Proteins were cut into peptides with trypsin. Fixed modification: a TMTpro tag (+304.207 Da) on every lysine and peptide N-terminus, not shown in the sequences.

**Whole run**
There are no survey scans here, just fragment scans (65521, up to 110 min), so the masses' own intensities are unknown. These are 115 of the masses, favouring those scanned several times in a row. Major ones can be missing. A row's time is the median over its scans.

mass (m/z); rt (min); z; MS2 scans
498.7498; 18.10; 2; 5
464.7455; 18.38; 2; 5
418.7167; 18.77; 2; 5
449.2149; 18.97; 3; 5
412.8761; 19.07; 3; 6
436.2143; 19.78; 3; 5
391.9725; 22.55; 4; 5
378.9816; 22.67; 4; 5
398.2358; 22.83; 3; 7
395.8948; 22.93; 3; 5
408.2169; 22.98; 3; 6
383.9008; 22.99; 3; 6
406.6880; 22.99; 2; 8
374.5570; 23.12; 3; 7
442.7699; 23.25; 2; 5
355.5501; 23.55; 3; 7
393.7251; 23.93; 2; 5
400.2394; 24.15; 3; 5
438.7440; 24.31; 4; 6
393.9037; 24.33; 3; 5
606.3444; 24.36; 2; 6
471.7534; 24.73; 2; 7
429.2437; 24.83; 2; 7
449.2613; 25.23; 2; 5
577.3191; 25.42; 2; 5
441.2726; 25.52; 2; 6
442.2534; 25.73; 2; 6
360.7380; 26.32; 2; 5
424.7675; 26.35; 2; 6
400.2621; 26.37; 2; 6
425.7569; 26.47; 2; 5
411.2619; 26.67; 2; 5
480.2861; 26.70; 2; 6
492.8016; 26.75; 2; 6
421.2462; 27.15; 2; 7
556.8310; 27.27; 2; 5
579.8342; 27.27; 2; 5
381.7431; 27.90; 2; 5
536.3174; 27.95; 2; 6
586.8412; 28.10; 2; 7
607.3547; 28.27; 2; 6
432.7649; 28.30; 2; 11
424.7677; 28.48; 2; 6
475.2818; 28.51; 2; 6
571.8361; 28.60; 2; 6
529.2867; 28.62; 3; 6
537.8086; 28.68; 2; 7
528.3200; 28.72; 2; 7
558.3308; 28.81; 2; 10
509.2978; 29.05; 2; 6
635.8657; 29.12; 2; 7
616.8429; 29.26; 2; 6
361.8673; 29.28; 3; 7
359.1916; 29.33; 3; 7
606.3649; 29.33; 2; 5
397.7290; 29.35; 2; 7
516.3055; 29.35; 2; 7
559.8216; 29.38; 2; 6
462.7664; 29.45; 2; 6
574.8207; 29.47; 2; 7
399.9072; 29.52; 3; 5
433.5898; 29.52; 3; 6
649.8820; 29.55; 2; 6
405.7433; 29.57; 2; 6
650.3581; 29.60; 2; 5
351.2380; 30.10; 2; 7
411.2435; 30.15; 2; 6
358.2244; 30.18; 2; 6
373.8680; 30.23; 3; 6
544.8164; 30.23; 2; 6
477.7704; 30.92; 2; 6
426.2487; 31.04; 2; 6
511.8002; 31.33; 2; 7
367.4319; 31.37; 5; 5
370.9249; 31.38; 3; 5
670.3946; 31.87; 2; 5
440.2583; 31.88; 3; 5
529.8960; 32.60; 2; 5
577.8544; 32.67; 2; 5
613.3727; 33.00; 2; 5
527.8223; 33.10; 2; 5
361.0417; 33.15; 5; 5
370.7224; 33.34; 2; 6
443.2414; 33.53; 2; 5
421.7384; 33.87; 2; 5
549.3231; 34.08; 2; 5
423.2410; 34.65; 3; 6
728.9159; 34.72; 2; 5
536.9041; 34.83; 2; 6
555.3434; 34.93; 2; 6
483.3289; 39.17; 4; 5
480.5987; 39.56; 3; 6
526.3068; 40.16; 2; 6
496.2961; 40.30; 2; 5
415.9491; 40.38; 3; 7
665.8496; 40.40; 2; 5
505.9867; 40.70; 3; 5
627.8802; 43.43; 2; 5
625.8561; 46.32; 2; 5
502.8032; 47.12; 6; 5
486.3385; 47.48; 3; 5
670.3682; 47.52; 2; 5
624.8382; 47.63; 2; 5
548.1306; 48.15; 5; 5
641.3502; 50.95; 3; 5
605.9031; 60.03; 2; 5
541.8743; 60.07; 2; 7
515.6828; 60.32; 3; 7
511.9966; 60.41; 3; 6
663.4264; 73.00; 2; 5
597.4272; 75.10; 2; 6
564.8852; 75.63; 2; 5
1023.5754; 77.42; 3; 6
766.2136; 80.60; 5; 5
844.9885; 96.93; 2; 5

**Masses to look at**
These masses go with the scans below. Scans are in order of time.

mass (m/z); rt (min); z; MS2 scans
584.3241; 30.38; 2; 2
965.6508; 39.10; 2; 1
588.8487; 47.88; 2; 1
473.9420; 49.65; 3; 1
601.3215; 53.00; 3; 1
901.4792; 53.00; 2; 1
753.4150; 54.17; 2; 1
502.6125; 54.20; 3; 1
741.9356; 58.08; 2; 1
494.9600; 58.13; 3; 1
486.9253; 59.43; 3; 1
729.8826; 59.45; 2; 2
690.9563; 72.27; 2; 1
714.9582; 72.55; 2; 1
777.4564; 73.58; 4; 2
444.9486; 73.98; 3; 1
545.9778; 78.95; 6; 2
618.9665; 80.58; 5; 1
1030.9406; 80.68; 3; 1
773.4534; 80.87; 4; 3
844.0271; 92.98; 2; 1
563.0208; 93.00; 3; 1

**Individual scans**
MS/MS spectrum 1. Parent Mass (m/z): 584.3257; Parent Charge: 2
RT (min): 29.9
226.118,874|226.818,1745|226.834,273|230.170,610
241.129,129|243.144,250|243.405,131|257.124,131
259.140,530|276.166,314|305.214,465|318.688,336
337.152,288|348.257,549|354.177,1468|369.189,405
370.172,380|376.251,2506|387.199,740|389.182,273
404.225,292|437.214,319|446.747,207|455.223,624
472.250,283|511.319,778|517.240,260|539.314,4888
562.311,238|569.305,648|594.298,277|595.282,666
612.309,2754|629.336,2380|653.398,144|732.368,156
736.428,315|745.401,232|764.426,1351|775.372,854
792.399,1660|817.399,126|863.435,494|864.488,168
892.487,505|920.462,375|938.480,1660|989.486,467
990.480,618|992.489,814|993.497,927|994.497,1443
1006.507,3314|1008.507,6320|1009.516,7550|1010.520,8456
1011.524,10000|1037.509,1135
Ions assigned: y2 +TR (276.17) | y3 +Q (404.23) | y5 +PQ (629.34) | y6 +Y (792.40) | b1 +A (376.25) | b2 +Y (539.31) | b4 +PQ (764.43) | b5 +Q (892.49) | y2-NH3 (259.14) | y3-NH3 (387.20) | y5-NH3 (612.31) | y6-NH3 (775.37) | a1 (348.26) | a2 (511.32) | a4 (736.43) | a5 (864.49) | int PQQ (354.18) | int YPQ (389.18) | int PQQT (455.22) | int YPQQ (517.24) | tag ion (305.21)
Interpretation: AYPQQTR
Match probability: 90%

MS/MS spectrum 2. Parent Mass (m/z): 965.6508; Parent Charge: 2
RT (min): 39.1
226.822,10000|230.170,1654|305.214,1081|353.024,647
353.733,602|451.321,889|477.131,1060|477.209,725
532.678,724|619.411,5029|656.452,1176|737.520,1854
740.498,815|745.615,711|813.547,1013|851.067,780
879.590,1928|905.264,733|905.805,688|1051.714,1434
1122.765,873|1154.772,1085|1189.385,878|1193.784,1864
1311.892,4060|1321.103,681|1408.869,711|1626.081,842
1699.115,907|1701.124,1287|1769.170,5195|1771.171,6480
Ions assigned: y1 +K (451.32) | y3 +PA (619.41) | y4 +K (1051.71) | y5 +A (1122.77) | y6 +A (1193.78) | b1 +K (737.52) | b3 +AA (879.59) | b4 +K (1311.89) | b4(2+) (656.45) | b6(2+) +PA (740.50) | tag ion (305.21)
Interpretation: KAAKPAK
Match probability: 75%

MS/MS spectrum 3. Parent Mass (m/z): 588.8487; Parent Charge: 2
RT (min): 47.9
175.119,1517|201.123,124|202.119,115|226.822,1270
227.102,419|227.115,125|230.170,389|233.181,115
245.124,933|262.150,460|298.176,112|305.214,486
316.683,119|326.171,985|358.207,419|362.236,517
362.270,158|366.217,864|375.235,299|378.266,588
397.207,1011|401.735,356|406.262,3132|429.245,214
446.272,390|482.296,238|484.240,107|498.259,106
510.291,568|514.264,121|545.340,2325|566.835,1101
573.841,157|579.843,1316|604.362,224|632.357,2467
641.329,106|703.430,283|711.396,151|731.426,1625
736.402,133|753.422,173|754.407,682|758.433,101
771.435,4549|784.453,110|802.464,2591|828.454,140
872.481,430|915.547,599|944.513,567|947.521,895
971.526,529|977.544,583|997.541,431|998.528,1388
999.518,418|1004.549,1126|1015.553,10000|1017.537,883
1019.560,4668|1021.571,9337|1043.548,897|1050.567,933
Ions assigned: y1 +R (175.12) | y2 +S (262.15) | y3 +L (375.24) | y4 +A (446.27) | y5 +V (545.34) | y7 +PE (771.44) | b1 +T (406.26) | b3 +PE (632.36) | b4 +V (731.43) | b5 +A (802.46) | b6 +L (915.55) | y2-NH3 (245.12) | y3-NH3 (358.21) | y4-NH3 (429.25) | y7-H2O (753.42) | y7-NH3 (754.41) | b5-H2O (784.45) | a1 (378.27) | a3 (604.36) | a4 (703.43) | p-H2O(2+) (579.84) | int PEV (326.17) | int PEVA (397.21) | int PEVAL (510.29) | tag ion (305.21)
Interpretation: TPEVALSR
Match probability: 99%

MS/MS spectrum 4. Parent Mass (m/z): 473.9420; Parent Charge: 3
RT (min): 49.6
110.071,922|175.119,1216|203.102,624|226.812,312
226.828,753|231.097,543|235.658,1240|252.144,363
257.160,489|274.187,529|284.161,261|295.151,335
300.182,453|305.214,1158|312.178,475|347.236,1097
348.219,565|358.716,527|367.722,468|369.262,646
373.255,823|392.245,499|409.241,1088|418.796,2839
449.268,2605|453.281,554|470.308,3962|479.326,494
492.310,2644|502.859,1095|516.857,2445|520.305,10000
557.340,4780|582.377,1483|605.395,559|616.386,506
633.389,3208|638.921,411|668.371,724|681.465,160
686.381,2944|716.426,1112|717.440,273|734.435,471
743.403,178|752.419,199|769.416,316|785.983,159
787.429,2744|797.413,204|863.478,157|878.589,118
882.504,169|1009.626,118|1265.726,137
Ions assigned: y1 +R (175.12) | y2 +V (274.19) | y3 +V (373.26) | y4 +P (470.31) | y4(2+) (235.66) | y5 +S (557.34) | y6 +E (686.38) | y7 +T (787.43) | b1 +S (392.25) | b2 +G (449.27) | b3 +A (520.31) | b4 +L (633.39) | b5 +T (734.44) | b6 +E (863.48) | y2-NH3 (257.16) | y4-NH3 (453.28) | y6-H2O (668.37) | y7-H2O (769.42) | y8-H2O (882.50) | b5-H2O (716.43) | a3 (492.31) | a4 (605.40) | int TE-CO (203.10) | int TE (231.10) | int SPV (284.16) | tag ion (305.21)
Interpretation: SGALTESPVVR
Match probability: 99%

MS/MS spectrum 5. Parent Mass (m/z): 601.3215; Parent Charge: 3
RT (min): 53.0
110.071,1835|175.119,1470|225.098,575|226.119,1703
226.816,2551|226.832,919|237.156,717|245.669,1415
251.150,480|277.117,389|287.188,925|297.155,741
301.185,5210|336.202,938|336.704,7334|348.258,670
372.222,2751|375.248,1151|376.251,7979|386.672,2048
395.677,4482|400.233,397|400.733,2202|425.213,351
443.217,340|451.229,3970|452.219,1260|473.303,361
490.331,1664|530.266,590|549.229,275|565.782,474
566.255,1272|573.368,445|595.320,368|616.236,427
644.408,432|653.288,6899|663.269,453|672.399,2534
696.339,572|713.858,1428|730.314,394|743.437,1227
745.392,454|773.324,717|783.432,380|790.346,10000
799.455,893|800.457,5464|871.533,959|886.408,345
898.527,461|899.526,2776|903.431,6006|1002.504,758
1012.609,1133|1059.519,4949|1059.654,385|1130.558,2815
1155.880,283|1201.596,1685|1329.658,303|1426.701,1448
Ions assigned: y1 +R (175.12) | y3 +FE (451.23) | y3(2+) (226.12) | y4 +D (566.26) | y5 +S (653.29) | y6 +H (790.35) | y6(2+) (395.68) | y7 +I (903.43) | y7(2+) (452.22) | y8 +V (1002.50) | y9 +G (1059.52) | y9(2+) (530.27) | y10 +A (1130.56) | y10(2+) (565.78) | y11 +A (1201.60) | y12 +Q (1329.66) | y13 +P (1426.70) | y13(2+) (713.86) | b1 +A (376.25) | b2 +P (473.30) | b4 +QA (672.40) | b5 +A (743.44) | b6 +G (800.46) | b7 +V (899.53) | b8 +I (1012.61) | y4-NH3 (549.23) | y6-NH3 (773.32) | y6-H2O(2+) (386.67) | y7-NH3 (886.41) | y7-H2O(2+) (443.22) | b6-NH3 (783.43) | a1 (348.26) | a3 (573.37) | a4 (644.41) | a7 (871.53) | p-H2O(3+) (595.32) | int HS (225.10) | int IH (251.15) | int FE (277.12) | int PQA (297.16) | int PQAAG (425.21) | immonium H (110.07)
Interpretation: APQAAGVIHSDFER
Match probability: 99%

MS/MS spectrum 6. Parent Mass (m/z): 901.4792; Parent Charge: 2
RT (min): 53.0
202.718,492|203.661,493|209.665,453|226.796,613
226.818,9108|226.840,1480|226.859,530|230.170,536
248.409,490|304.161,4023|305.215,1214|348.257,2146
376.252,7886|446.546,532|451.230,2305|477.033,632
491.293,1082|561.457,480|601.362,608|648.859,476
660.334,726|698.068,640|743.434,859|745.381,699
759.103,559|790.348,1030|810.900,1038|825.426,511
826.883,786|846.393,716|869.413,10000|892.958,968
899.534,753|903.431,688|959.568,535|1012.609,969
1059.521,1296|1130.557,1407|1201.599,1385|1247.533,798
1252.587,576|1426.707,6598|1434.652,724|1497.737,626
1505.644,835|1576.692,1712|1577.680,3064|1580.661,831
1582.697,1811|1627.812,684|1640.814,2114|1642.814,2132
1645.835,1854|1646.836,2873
Same neutral mass as scan 5, at another charge and at about the same time. The peaks in common include scan 5's b8, y3, y6, y7, y9, y10, y11 and y13.
Ions assigned: y2 +ER (304.16) | y3 +F (451.23) | y6 +HSD (790.35) | y7 +I (903.43) | y9 +GV (1059.52) | y10 +A (1130.56) | y11 +A (1201.60) | y13 +PQ (1426.71) | b1 +A (376.25) | b3 +PQ (601.36) | b5 +AA (743.43) | b7 +GV (899.53) | b8 +I (1012.61) | a1 (348.26) | p-NH3(2+) (892.96) | tag ion (305.22)
Interpretation: APQAAGVIHSDFER
Match probability: 99%

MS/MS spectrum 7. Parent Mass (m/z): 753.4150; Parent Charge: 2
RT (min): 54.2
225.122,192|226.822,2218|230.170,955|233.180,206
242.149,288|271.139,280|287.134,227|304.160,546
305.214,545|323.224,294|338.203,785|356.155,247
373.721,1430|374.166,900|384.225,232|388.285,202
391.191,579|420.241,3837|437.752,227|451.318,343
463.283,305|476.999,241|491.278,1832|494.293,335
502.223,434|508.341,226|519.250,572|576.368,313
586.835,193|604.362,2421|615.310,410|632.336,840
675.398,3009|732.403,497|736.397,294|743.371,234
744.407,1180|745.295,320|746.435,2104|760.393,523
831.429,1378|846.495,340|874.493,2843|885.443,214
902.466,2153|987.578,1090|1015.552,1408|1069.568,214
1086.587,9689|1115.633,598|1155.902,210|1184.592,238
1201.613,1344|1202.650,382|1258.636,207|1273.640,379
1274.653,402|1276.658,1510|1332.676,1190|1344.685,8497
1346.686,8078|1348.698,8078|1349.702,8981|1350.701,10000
Ions assigned: y2 +ER (304.16) | y3 +S (391.19) | y4 +Q (519.25) | y5 +L (632.34) | y6 +Q (760.39) | y7 +A (831.43) | y8 +A (902.47) | y9 +L (1015.55) | y10 +A (1086.59) | b1 +D (420.24) | b2 +A (491.28) | b3 +L (604.36) | b4 +A (675.40) | b5 +A (746.44) | b6 +Q (874.49) | b7 +L (987.58) | b8 +Q (1115.63) | y2-NH3 (287.13) | y3-NH3 (374.17) | y4-NH3 (502.22) | y5-NH3 (615.31) | y6-NH3 (743.37) | y8-NH3 (885.44) | y10-NH3 (1069.57) | a2 (463.28) | a3 (576.37) | a6 (846.50) | p-H2O(2+) (744.41) | int QL (242.15) | int AAQ (271.14) | int LAAQ (384.23) | tag ion (305.21)
Interpretation: DALAAQLQSER
Match probability: 99%

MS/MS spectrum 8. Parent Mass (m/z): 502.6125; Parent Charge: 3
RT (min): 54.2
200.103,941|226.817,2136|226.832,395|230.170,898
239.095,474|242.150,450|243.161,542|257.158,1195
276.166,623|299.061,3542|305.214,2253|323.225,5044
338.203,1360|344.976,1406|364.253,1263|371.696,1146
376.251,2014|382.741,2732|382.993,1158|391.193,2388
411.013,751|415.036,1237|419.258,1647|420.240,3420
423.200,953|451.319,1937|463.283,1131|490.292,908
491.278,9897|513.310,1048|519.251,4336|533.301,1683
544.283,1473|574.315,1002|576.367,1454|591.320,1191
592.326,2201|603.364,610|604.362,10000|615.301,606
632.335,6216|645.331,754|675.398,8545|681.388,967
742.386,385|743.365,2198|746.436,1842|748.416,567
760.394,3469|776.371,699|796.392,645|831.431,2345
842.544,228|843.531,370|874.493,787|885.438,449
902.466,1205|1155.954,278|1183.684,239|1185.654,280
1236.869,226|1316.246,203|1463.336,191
Same neutral mass as scan 7, in a different charge state and at about the same time. Recurring here: that scan's b5, b6, y3, y4, y5, y6, y7 and y8.
Ions assigned: y3 +SER (391.19) | y4 +Q (519.25) | y5 +L (632.34) | y6 +Q (760.39) | y7 +A (831.43) | y8 +A (902.47) | b1 +D (420.24) | b2 +A (491.28) | b3 +L (604.36) | b4 +A (675.40) | b5 +A (746.44) | b6 +Q (874.49) | y6-H2O (742.39) | y6-NH3 (743.37) | y6-H2O(2+) (371.70) | y8-NH3 (885.44) | a2 (463.28) | a3 (576.37) | int AQ (200.10) | int QL (242.15) | tag ion (305.21)
Interpretation: DALAAQLQSER
Match probability: 99%

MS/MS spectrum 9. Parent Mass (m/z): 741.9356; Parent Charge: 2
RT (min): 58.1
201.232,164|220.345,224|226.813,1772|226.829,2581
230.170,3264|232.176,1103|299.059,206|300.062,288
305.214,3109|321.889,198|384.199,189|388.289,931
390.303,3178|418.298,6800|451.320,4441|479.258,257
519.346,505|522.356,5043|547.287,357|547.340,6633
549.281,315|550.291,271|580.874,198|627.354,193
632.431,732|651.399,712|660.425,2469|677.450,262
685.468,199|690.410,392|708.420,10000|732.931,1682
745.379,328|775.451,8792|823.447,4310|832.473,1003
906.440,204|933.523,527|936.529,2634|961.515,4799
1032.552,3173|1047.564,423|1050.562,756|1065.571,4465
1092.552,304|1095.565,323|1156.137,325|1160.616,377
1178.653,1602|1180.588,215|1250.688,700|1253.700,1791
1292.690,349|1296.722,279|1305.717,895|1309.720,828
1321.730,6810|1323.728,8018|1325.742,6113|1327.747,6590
Ions assigned: y1 +K (451.32) | y2 +A (522.36) | y3 +E (651.40) | y4 +G (708.42) | y5 +D (823.45) | y6 +I (936.53) | y7 +E (1065.57) | b1 +I (418.30) | b2 +E (547.34) | b3 +I (660.43) | b4 +D (775.45) | b5 +G (832.47) | b6 +E (961.52) | b7 +A (1032.55) | y4-H2O (690.41) | y7-H2O (1047.56) | a1 (390.30) | a2 (519.35) | a3 (632.43) | a6 (933.52) | p-H2O(2+) (732.93) | tag ion (305.21)
Interpretation: IEIDGEAK
Match probability: 99%

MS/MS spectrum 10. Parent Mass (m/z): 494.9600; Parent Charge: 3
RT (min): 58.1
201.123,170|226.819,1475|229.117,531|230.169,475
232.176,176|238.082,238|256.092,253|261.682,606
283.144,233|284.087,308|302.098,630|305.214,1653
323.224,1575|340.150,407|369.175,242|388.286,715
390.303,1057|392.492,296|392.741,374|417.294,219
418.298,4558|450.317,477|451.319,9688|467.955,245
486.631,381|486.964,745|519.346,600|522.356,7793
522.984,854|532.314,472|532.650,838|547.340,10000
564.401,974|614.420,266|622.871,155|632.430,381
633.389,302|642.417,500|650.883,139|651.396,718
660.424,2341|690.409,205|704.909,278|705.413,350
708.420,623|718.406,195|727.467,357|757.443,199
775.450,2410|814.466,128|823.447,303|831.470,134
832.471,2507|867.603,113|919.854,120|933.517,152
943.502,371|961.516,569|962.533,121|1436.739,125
The same neutral mass as scan 9, at another charge and at about the same time. Recurring here: scan 9's b4, b5, b6, y1, y2, y3, y4 and y5.
Ions assigned: y1 +K (451.32) | y2 +A (522.36) | y2(2+) (261.68) | y3 +E (651.40) | y4 +G (708.42) | y5 +D (823.45) | b1 +I (418.30) | b2 +E (547.34) | b3 +I (660.42) | b4 +D (775.45) | b5 +G (832.47) | b6 +E (961.52) | y3-H2O (633.39) | y4-H2O (690.41) | b3-H2O (642.42) | b4-H2O (757.44) | b5-H2O (814.47) | b6-H2O (943.50) | a1 (390.30) | a2 (519.35) | a3 (632.43) | a6 (933.52) | int ID-CO (201.12) | int ID (229.12) | int DGE-H2O (284.09) | int DGE (302.10) | tag ion (305.21)
Interpretation: IEIDGEAK
Match probability: 99%

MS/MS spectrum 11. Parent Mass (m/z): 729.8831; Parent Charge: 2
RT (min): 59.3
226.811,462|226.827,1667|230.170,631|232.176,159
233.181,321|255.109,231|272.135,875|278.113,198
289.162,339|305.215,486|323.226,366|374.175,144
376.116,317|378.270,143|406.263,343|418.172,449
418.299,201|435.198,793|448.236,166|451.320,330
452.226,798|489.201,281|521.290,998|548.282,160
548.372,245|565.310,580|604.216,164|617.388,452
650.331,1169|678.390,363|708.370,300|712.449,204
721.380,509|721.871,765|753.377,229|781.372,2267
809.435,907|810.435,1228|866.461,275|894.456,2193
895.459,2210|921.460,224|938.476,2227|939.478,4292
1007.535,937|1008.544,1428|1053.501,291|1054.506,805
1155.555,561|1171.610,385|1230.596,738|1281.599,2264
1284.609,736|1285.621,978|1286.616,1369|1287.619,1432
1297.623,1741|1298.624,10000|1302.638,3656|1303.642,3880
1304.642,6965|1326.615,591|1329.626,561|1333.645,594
Ions assigned: y2 +NR (289.16) | y3 +Y (452.23) | y4 +I (565.31) | y5 +L (678.39) | y6 +M (809.44) | y7 +E (938.48) | y8 +D (1053.50) | b1 +T (406.26) | b2 +D (521.29) | b3 +E (650.33) | b4 +M (781.37) | b5 +L (894.46) | b6 +I (1007.54) | y2-NH3 (272.14) | y3-NH3 (435.20) | y4-NH3 (548.28) | a1 (378.27) | a4 (753.38) | a5 (866.46) | int EML (374.18) | int DEM (376.12) | int DEML (489.20) | tag ion (305.22) | b5 isotope (895.46)
Interpretation: TDEMLIYNR
Match probability: 99%

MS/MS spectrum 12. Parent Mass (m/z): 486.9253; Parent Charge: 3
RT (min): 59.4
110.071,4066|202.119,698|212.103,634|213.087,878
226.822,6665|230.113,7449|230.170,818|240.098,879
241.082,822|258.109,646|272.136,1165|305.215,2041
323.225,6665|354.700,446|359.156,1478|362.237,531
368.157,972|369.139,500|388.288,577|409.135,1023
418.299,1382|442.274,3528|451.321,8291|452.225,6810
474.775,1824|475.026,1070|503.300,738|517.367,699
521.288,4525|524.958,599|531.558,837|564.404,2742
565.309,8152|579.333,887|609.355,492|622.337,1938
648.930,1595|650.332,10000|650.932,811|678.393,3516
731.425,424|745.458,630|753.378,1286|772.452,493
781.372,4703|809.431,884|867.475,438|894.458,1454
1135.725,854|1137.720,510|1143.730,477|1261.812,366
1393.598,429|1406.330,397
Same neutral mass as scan 11, at another charge and at about the same time. Shared peaks include scan 11's b2, b3, b4, b5, y3, y4, y5 and y6.
Ions assigned: y3 +YNR (452.23) | y4 +I (565.31) | y5 +L (678.39) | y6 +M (809.43) | b2 +TD (521.29) | b3 +E (650.33) | b4 +M (781.37) | b5 +L (894.46) | y2-NH3 (272.14) | a3 (622.34) | a4 (753.38) | tag ion (305.22)
Interpretation: TDEMLIYNR
Match probability: 98%

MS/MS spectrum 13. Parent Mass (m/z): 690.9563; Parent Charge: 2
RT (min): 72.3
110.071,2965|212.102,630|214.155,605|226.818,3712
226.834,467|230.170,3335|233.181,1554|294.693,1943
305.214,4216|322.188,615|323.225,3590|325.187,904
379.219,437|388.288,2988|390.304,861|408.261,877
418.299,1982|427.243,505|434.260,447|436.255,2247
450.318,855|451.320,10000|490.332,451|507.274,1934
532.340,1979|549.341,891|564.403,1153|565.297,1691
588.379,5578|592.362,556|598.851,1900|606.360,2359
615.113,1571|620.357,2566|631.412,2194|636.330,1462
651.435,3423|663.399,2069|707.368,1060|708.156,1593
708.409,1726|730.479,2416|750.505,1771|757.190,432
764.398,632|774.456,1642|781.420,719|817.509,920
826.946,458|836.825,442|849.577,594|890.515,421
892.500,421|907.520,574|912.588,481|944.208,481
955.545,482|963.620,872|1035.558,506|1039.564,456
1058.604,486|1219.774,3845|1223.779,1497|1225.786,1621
Ions assigned: y1 +K (451.32) | y2 +L (564.40) | y3 +S (651.44) | y4 +V (750.51) | y5 +V (849.58) | y6 +N (963.62) | b1 +L (418.30) | b2 +N (532.34) | b3 +V (631.41) | b4 +V (730.48) | b5 +S (817.51) | b6-H2O (912.59) | a1 (390.30) | tag ion (305.21)
Interpretation: LNVVSLK
Match probability: 99%

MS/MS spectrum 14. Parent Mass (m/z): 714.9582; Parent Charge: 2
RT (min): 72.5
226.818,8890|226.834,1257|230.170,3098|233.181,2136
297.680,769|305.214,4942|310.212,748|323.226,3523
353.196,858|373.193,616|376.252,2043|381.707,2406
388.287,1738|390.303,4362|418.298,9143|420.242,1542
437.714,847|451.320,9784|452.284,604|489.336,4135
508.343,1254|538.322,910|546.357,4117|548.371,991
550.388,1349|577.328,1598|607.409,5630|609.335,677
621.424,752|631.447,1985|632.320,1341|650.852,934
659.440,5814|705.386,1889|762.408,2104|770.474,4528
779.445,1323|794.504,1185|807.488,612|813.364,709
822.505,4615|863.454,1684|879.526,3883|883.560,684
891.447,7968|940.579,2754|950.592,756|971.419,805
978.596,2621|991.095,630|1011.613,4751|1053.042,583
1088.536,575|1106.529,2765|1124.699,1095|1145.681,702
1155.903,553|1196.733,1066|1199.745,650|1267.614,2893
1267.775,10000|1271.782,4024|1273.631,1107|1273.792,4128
Ions assigned: y1 +K (451.32) | y2 +V (550.39) | y3 +G (607.41) | y4 +Y (770.47) | y5 +L (883.56) | y6 +G (940.58) | y7 +A (1011.61) | b1 +L (418.30) | b2 +A (489.34) | b3 +G (546.36) | b4 +L (659.44) | b5 +Y (822.51) | b6 +G (879.53) | b7 +V (978.60) | a1 (390.30) | a4 (631.45) | a5 (794.50) | tag ion (305.21)
Interpretation: LAGLYGVK
Match probability: 99%

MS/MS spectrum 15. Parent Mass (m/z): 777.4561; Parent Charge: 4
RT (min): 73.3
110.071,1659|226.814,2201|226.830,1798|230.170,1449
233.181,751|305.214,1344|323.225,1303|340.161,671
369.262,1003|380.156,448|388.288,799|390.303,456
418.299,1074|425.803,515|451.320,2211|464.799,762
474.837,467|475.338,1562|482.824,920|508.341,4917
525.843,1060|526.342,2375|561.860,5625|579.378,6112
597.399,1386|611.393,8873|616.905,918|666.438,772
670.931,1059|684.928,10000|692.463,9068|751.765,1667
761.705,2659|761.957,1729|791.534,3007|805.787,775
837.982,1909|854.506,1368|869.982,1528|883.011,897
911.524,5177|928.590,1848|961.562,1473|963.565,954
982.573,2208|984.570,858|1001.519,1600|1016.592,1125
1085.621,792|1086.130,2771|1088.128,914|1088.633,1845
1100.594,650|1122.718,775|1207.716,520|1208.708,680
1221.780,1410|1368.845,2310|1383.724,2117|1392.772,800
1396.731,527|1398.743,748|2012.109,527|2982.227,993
Ions assigned: y1 +K (451.32) | y2 +G (508.34) | y3 +A (579.38) | y4 +I (692.46) | y5 +V (791.53) | y6 +H (928.59) | y6(2+) (464.80) | y15(2+) (869.98) | b1(2+) +K (369.26) | b2(2+) +L (425.80) | b3(2+) +N (482.82) | b4(2+) +S (526.34) | b5 +A (1122.72) | b5(2+) (561.86) | b6 +V (1221.78) | b6(2+) (611.39) | b7 +F (1368.85) | b7(2+) (684.93) | b11(2+) (854.51) | b12(2+) +G (883.01) | b13(2+) +G (911.52) | b15(2+) +PL (1016.59) | b18(3+) +M[Oxidation]HV (805.79) | y15-CH4SO(2+) (837.98) | int PGGQ (340.16) | immonium H (110.07) | tag ion (305.21)
Interpretation: KLNSAVFPGGQGGPLM[Oxidation]HVIAGK
Match probability: 99%

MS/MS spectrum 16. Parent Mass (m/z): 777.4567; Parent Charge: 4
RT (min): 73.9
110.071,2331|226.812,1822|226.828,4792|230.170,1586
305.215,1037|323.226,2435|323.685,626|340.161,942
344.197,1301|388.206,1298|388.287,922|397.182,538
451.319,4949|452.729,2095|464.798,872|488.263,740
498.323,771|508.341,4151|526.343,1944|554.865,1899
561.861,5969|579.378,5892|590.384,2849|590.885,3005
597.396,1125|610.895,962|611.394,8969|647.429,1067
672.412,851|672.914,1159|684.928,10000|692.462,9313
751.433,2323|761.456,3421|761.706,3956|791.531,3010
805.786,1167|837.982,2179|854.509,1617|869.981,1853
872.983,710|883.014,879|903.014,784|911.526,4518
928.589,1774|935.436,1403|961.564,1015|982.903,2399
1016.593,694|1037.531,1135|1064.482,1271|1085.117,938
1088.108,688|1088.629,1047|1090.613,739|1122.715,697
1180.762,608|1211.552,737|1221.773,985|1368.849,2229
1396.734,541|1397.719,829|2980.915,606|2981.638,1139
Same precursor as scan 15. The peaks in common include that scan's y1, y2, y3, y4, y5, y6, y6(2+) and y15(2+).
Ions assigned: y1 +K (451.32) | y2 +G (508.34) | y3 +A (579.38) | y4 +I (692.46) | y5 +V (791.53) | y6 +H (928.59) | y6(2+) (464.80) | y15(2+) (869.98) | b4(2+) (526.34) | b5 +A (1122.72) | b5(2+) (561.86) | b6 +V (1221.77) | b6(2+) (611.39) | b7 +F (1368.85) | b7(2+) (684.93) | b11(2+) (854.51) | b12(2+) +G (883.01) | b13(2+) +G (911.53) | b15(2+) +PL (1016.59) | b18(3+) +M[Oxidation]HV (805.79) | y15-CH4SO(2+) (837.98) | b13-NH3(2+) (903.01) | p-CH4SO(4+) (761.46) | int PGGQ (340.16) | int VFP (344.20) | int PGGQG (397.18) | immonium H (110.07) | tag ion (305.22) | p-CH4SO(4+) isotope (761.71)
Interpretation: KLNSAVFPGGQGGPLM[Oxidation]HVIAGK
Match probability: 99%

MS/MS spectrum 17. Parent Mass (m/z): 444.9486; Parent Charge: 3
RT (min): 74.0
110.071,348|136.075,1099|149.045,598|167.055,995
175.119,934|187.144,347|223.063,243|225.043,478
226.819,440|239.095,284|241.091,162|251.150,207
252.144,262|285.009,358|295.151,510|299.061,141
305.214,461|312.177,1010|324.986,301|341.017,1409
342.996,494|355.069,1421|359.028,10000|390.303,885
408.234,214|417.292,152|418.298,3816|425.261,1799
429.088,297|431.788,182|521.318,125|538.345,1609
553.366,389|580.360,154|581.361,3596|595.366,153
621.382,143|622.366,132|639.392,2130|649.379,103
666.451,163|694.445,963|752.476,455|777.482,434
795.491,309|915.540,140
Ions assigned: y1 +R (175.12) | y2 +H (312.18) | y3 +I (425.26) | y4 +L (538.35) | y5 +T (639.39) | y6 +L (752.48) | y7 +Y (915.54) | b1 +I (418.30) | b2 +Y (581.36) | b3 +L (694.45) | b4 +T (795.49) | y2-NH3 (295.15) | y3-NH3 (408.23) | y4-NH3 (521.32) | y5-H2O (621.38) | y5-NH3 (622.37) | b4-H2O (777.48) | a1 (390.30) | a2 (553.37) | a3 (666.45) | int IH (251.15) | immonium H (110.07) | immonium Y (136.08) | tag ion (305.21)
Interpretation: IYLTLIHR
Match probability: 99%

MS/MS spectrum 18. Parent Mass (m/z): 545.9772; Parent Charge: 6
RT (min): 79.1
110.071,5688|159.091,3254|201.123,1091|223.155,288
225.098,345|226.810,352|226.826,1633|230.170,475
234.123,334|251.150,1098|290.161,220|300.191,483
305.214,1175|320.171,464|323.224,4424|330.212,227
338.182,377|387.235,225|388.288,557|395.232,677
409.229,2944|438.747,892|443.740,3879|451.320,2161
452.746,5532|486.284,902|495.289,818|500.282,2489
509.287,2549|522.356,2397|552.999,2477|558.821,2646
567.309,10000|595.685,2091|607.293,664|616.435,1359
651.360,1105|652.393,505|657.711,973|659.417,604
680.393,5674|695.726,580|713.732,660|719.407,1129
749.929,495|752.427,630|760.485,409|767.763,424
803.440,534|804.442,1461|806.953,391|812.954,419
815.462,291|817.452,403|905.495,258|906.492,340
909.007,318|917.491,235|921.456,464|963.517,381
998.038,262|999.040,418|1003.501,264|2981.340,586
Ions assigned: no ion series assigned
Interpretation: unknown

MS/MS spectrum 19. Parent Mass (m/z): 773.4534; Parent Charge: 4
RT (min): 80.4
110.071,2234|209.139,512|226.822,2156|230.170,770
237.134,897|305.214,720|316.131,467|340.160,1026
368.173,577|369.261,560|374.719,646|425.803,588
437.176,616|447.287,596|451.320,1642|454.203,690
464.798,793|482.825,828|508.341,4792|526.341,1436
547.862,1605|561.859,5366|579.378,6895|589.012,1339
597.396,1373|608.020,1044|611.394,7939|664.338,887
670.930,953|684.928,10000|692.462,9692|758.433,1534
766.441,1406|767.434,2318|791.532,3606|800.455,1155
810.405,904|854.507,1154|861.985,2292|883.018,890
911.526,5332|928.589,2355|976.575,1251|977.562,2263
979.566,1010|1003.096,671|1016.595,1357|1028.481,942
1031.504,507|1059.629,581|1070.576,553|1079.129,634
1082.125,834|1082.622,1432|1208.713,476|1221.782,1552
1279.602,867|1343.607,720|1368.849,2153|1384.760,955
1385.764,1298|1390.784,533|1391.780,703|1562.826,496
Against scan 15, this peptide measures about 16.01 Da lighter. Recurring here: scan 15's b15(2+), y1, y2, y3, y4, y5, y6 and y6(2+). Moved by the same mass, divided by the ion's charge: scan 15's b18(3+) to 800.46, y15(2+) to 861.99.
Ions assigned: y1 +K (451.32) | y2 +G (508.34) | y3 +A (579.38) | y4 +I (692.46) | y5 +V (791.53) | y6 +H (928.59) | y6(2+) (464.80) | y7 +M (1059.63) | y15(2+) (861.99) | b1(2+) +K (369.26) | b2(2+) +L (425.80) | b3(2+) +N (482.83) | b4(2+) +S (526.34) | b5(2+) +A (561.86) | b6 +V (1221.78) | b6(2+) (611.39) | b7 +F (1368.85) | b7(2+) (684.93) | b11(2+) (854.51) | b12(2+) +G (883.02) | b13(2+) +G (911.53) | b15(2+) +PL (1016.60) | b17(3+) +MH (767.43) | b18(3+) +V (800.46) | int HV-CO (209.14) | int HV (237.13) | int PGGQ (340.16) | int MHV (368.17) | int PGGQGG (454.20) | immonium H (110.07) | tag ion (305.21)
Interpretation: KLNSAVFPGGQGGPLMHVIAGK
Match probability: 99%

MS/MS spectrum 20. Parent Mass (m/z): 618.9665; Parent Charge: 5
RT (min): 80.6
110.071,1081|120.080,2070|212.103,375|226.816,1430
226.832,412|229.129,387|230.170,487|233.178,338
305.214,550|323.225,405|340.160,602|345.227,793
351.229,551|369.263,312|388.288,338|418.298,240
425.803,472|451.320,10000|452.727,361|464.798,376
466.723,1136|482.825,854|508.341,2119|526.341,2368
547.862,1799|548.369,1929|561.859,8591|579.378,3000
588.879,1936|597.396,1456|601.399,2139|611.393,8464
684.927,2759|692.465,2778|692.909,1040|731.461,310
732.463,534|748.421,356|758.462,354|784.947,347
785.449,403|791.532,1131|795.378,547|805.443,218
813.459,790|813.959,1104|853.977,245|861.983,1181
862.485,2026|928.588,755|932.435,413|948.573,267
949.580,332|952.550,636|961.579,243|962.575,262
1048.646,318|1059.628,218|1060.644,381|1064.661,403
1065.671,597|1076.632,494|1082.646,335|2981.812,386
The same neutral mass as scan 19, in a different charge state and at about the same time. Shared peaks include that scan's y2, y3, y4, y5, y6, y6(2+), y7 and y15(2+).
Ions assigned: y1 +K (451.32) | y2 +G (508.34) | y3 +A (579.38) | y4 +I (692.47) | y5 +V (791.53) | y6 +H (928.59) | y6(2+) (464.80) | y7 +M (1059.63) | y13(2+) (784.95) | y14(2+) +G (813.46) | y15(2+) +P (861.98) | b1(2+) +K (369.26) | b2(2+) +L (425.80) | b3(2+) +N (482.83) | b4(2+) +S (526.34) | b5(2+) +A (561.86) | b6(2+) +V (611.39) | b7(2+) +F (684.93) | int PGG (212.10) | int PGGQ (340.16) | immonium H (110.07) | immonium F (120.08) | tag ion (305.21) | y13(2+) isotope (785.45) | y14(2+) isotope (813.96) | y15(2+) isotope (862.49)
Interpretation: KLNSAVFPGGQGGPLMHVIAGK
Match probability: 99%

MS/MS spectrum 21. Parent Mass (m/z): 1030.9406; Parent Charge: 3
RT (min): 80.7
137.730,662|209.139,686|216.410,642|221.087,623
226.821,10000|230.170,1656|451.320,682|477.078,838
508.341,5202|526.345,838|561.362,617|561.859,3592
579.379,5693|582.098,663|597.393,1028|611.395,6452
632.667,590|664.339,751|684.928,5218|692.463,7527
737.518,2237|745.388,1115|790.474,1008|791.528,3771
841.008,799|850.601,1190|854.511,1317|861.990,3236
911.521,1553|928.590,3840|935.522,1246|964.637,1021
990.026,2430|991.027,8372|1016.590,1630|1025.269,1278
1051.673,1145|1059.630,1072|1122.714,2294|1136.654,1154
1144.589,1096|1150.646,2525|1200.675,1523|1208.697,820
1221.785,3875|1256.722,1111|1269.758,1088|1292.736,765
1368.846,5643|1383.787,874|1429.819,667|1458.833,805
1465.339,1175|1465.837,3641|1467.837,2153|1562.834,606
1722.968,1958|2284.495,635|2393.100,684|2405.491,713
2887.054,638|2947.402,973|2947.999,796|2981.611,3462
Same neutral mass as scan 20, at another charge and at about the same time. Shared peaks include scan 20's y1, y2, y3, y4, y5, y6, y7 and y15(2+).
Ions assigned: y1 +K (451.32) | y2 +G (508.34) | y3 +A (579.38) | y4 +I (692.46) | y5 +V (791.53) | y6 +H (928.59) | y7 +M (1059.63) | y9 +PL (1269.76) | y15 (1722.97) | y15(2+) (861.99) | y16(2+) +F (935.52) | b1 +K (737.52) | b2 +L (850.60) | b3 +N (964.64) | b4 +S (1051.67) | b4(2+) (526.35) | b5 +A (1122.71) | b5(2+) (561.86) | b6 +V (1221.79) | b6(2+) (611.40) | b7 +F (1368.85) | b7(2+) (684.93) | b10(2+) +PGG (790.47) | b11(2+) +Q (854.51) | b13(2+) +GG (911.52) | b15(2+) +PL (1016.59) | b17(2+) +MH (1150.65) | b19(2+) +VI (1256.72) | p-NH3(3+) (1025.27)
Interpretation: KLNSAVFPGGQGGPLMHVIAGK
Match probability: 99%

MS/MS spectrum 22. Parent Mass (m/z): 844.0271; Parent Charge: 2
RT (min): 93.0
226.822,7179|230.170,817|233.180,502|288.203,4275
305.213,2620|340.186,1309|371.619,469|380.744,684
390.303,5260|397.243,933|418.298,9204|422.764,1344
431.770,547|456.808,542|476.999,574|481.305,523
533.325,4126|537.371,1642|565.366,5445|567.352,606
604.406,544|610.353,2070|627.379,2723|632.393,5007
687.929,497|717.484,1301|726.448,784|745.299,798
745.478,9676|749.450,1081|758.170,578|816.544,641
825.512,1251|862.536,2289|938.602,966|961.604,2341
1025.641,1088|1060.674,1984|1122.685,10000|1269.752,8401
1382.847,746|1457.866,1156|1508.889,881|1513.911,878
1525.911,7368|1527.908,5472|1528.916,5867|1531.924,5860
Ions assigned: y2 +IR (288.20) | y5 +PLE (627.38) | y6 +V (726.45) | y7 +V (825.51) | y8 +L (938.60) | y9 +S (1025.64) | y10 +P (1122.69) | y11 +F (1269.75) | b1 +I (418.30) | b2 +F (565.37) | b4 +PS (749.45) | b5 +L (862.54) | b6 +V (961.60) | b7 +V (1060.67) | y5-NH3 (610.35) | a1 (390.30) | a2 (537.37) | int PLE (340.19) | int PSLV (397.24) | tag ion (305.21)
Interpretation: IFPSLVVPLEIR
Match probability: 99%

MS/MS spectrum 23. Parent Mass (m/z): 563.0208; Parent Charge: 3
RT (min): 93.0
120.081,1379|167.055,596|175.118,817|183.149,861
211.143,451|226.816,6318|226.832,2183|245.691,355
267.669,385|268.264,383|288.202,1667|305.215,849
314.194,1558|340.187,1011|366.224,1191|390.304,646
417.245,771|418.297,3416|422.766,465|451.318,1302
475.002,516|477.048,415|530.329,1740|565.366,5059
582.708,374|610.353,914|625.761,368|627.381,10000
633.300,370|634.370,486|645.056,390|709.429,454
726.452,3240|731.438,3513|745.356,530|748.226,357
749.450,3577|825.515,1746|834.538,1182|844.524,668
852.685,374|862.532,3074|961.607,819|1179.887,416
Same neutral mass as scan 22, at another charge and at about the same time. Shared peaks include scan 22's b2, b4, b5, b6, y2, y5, y6 and y7.
Ions assigned: y1 +R (175.12) | y2 +I (288.20) | y3 +E (417.25) | y4 +L (530.33) | y5 +P (627.38) | y5(2+) (314.19) | y6 +V (726.45) | y7 +V (825.52) | b1 +I (418.30) | b2 +F (565.37) | b4 +PS (749.45) | b5 +L (862.53) | b6 +V (961.61) | y5-NH3 (610.35) | y6-NH3 (709.43) | b4-H2O (731.44) | b5-H2O (844.52) | a1 (390.30) | a5 (834.54) | int PL-CO (183.15) | int PL (211.14) | int PLE (340.19) | immonium F (120.08) | tag ion (305.22)
Interpretation: IFPSLVVPLEIR
Match probability: 99%

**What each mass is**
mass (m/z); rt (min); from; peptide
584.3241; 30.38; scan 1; AYPQQTR
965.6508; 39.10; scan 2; KAAKPAK (uncertain)
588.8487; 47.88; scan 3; TPEVALSR
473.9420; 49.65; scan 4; SGALTESPVVR
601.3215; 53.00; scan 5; APQAAGVIHSDFER
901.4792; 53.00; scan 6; APQAAGVIHSDFER
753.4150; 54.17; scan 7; DALAAQLQSER
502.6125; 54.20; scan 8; DALAAQLQSER
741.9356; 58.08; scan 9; IEIDGEAK
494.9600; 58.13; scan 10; IEIDGEAK
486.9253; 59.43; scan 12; TDEMLIYNR
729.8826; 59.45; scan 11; TDEMLIYNR
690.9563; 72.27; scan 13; LNVVSLK
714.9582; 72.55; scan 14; LAGLYGVK
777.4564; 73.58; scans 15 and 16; KLNSAVFPGGQGGPLM[Oxidation]HVIAGK
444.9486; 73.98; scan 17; IYLTLIHR
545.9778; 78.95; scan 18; unassigned
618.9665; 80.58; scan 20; KLNSAVFPGGQGGPLMHVIAGK
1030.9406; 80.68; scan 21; KLNSAVFPGGQGGPLMHVIAGK
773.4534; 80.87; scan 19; KLNSAVFPGGQGGPLMHVIAGK
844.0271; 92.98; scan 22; IFPSLVVPLEIR
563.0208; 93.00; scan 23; IFPSLVVPLEIR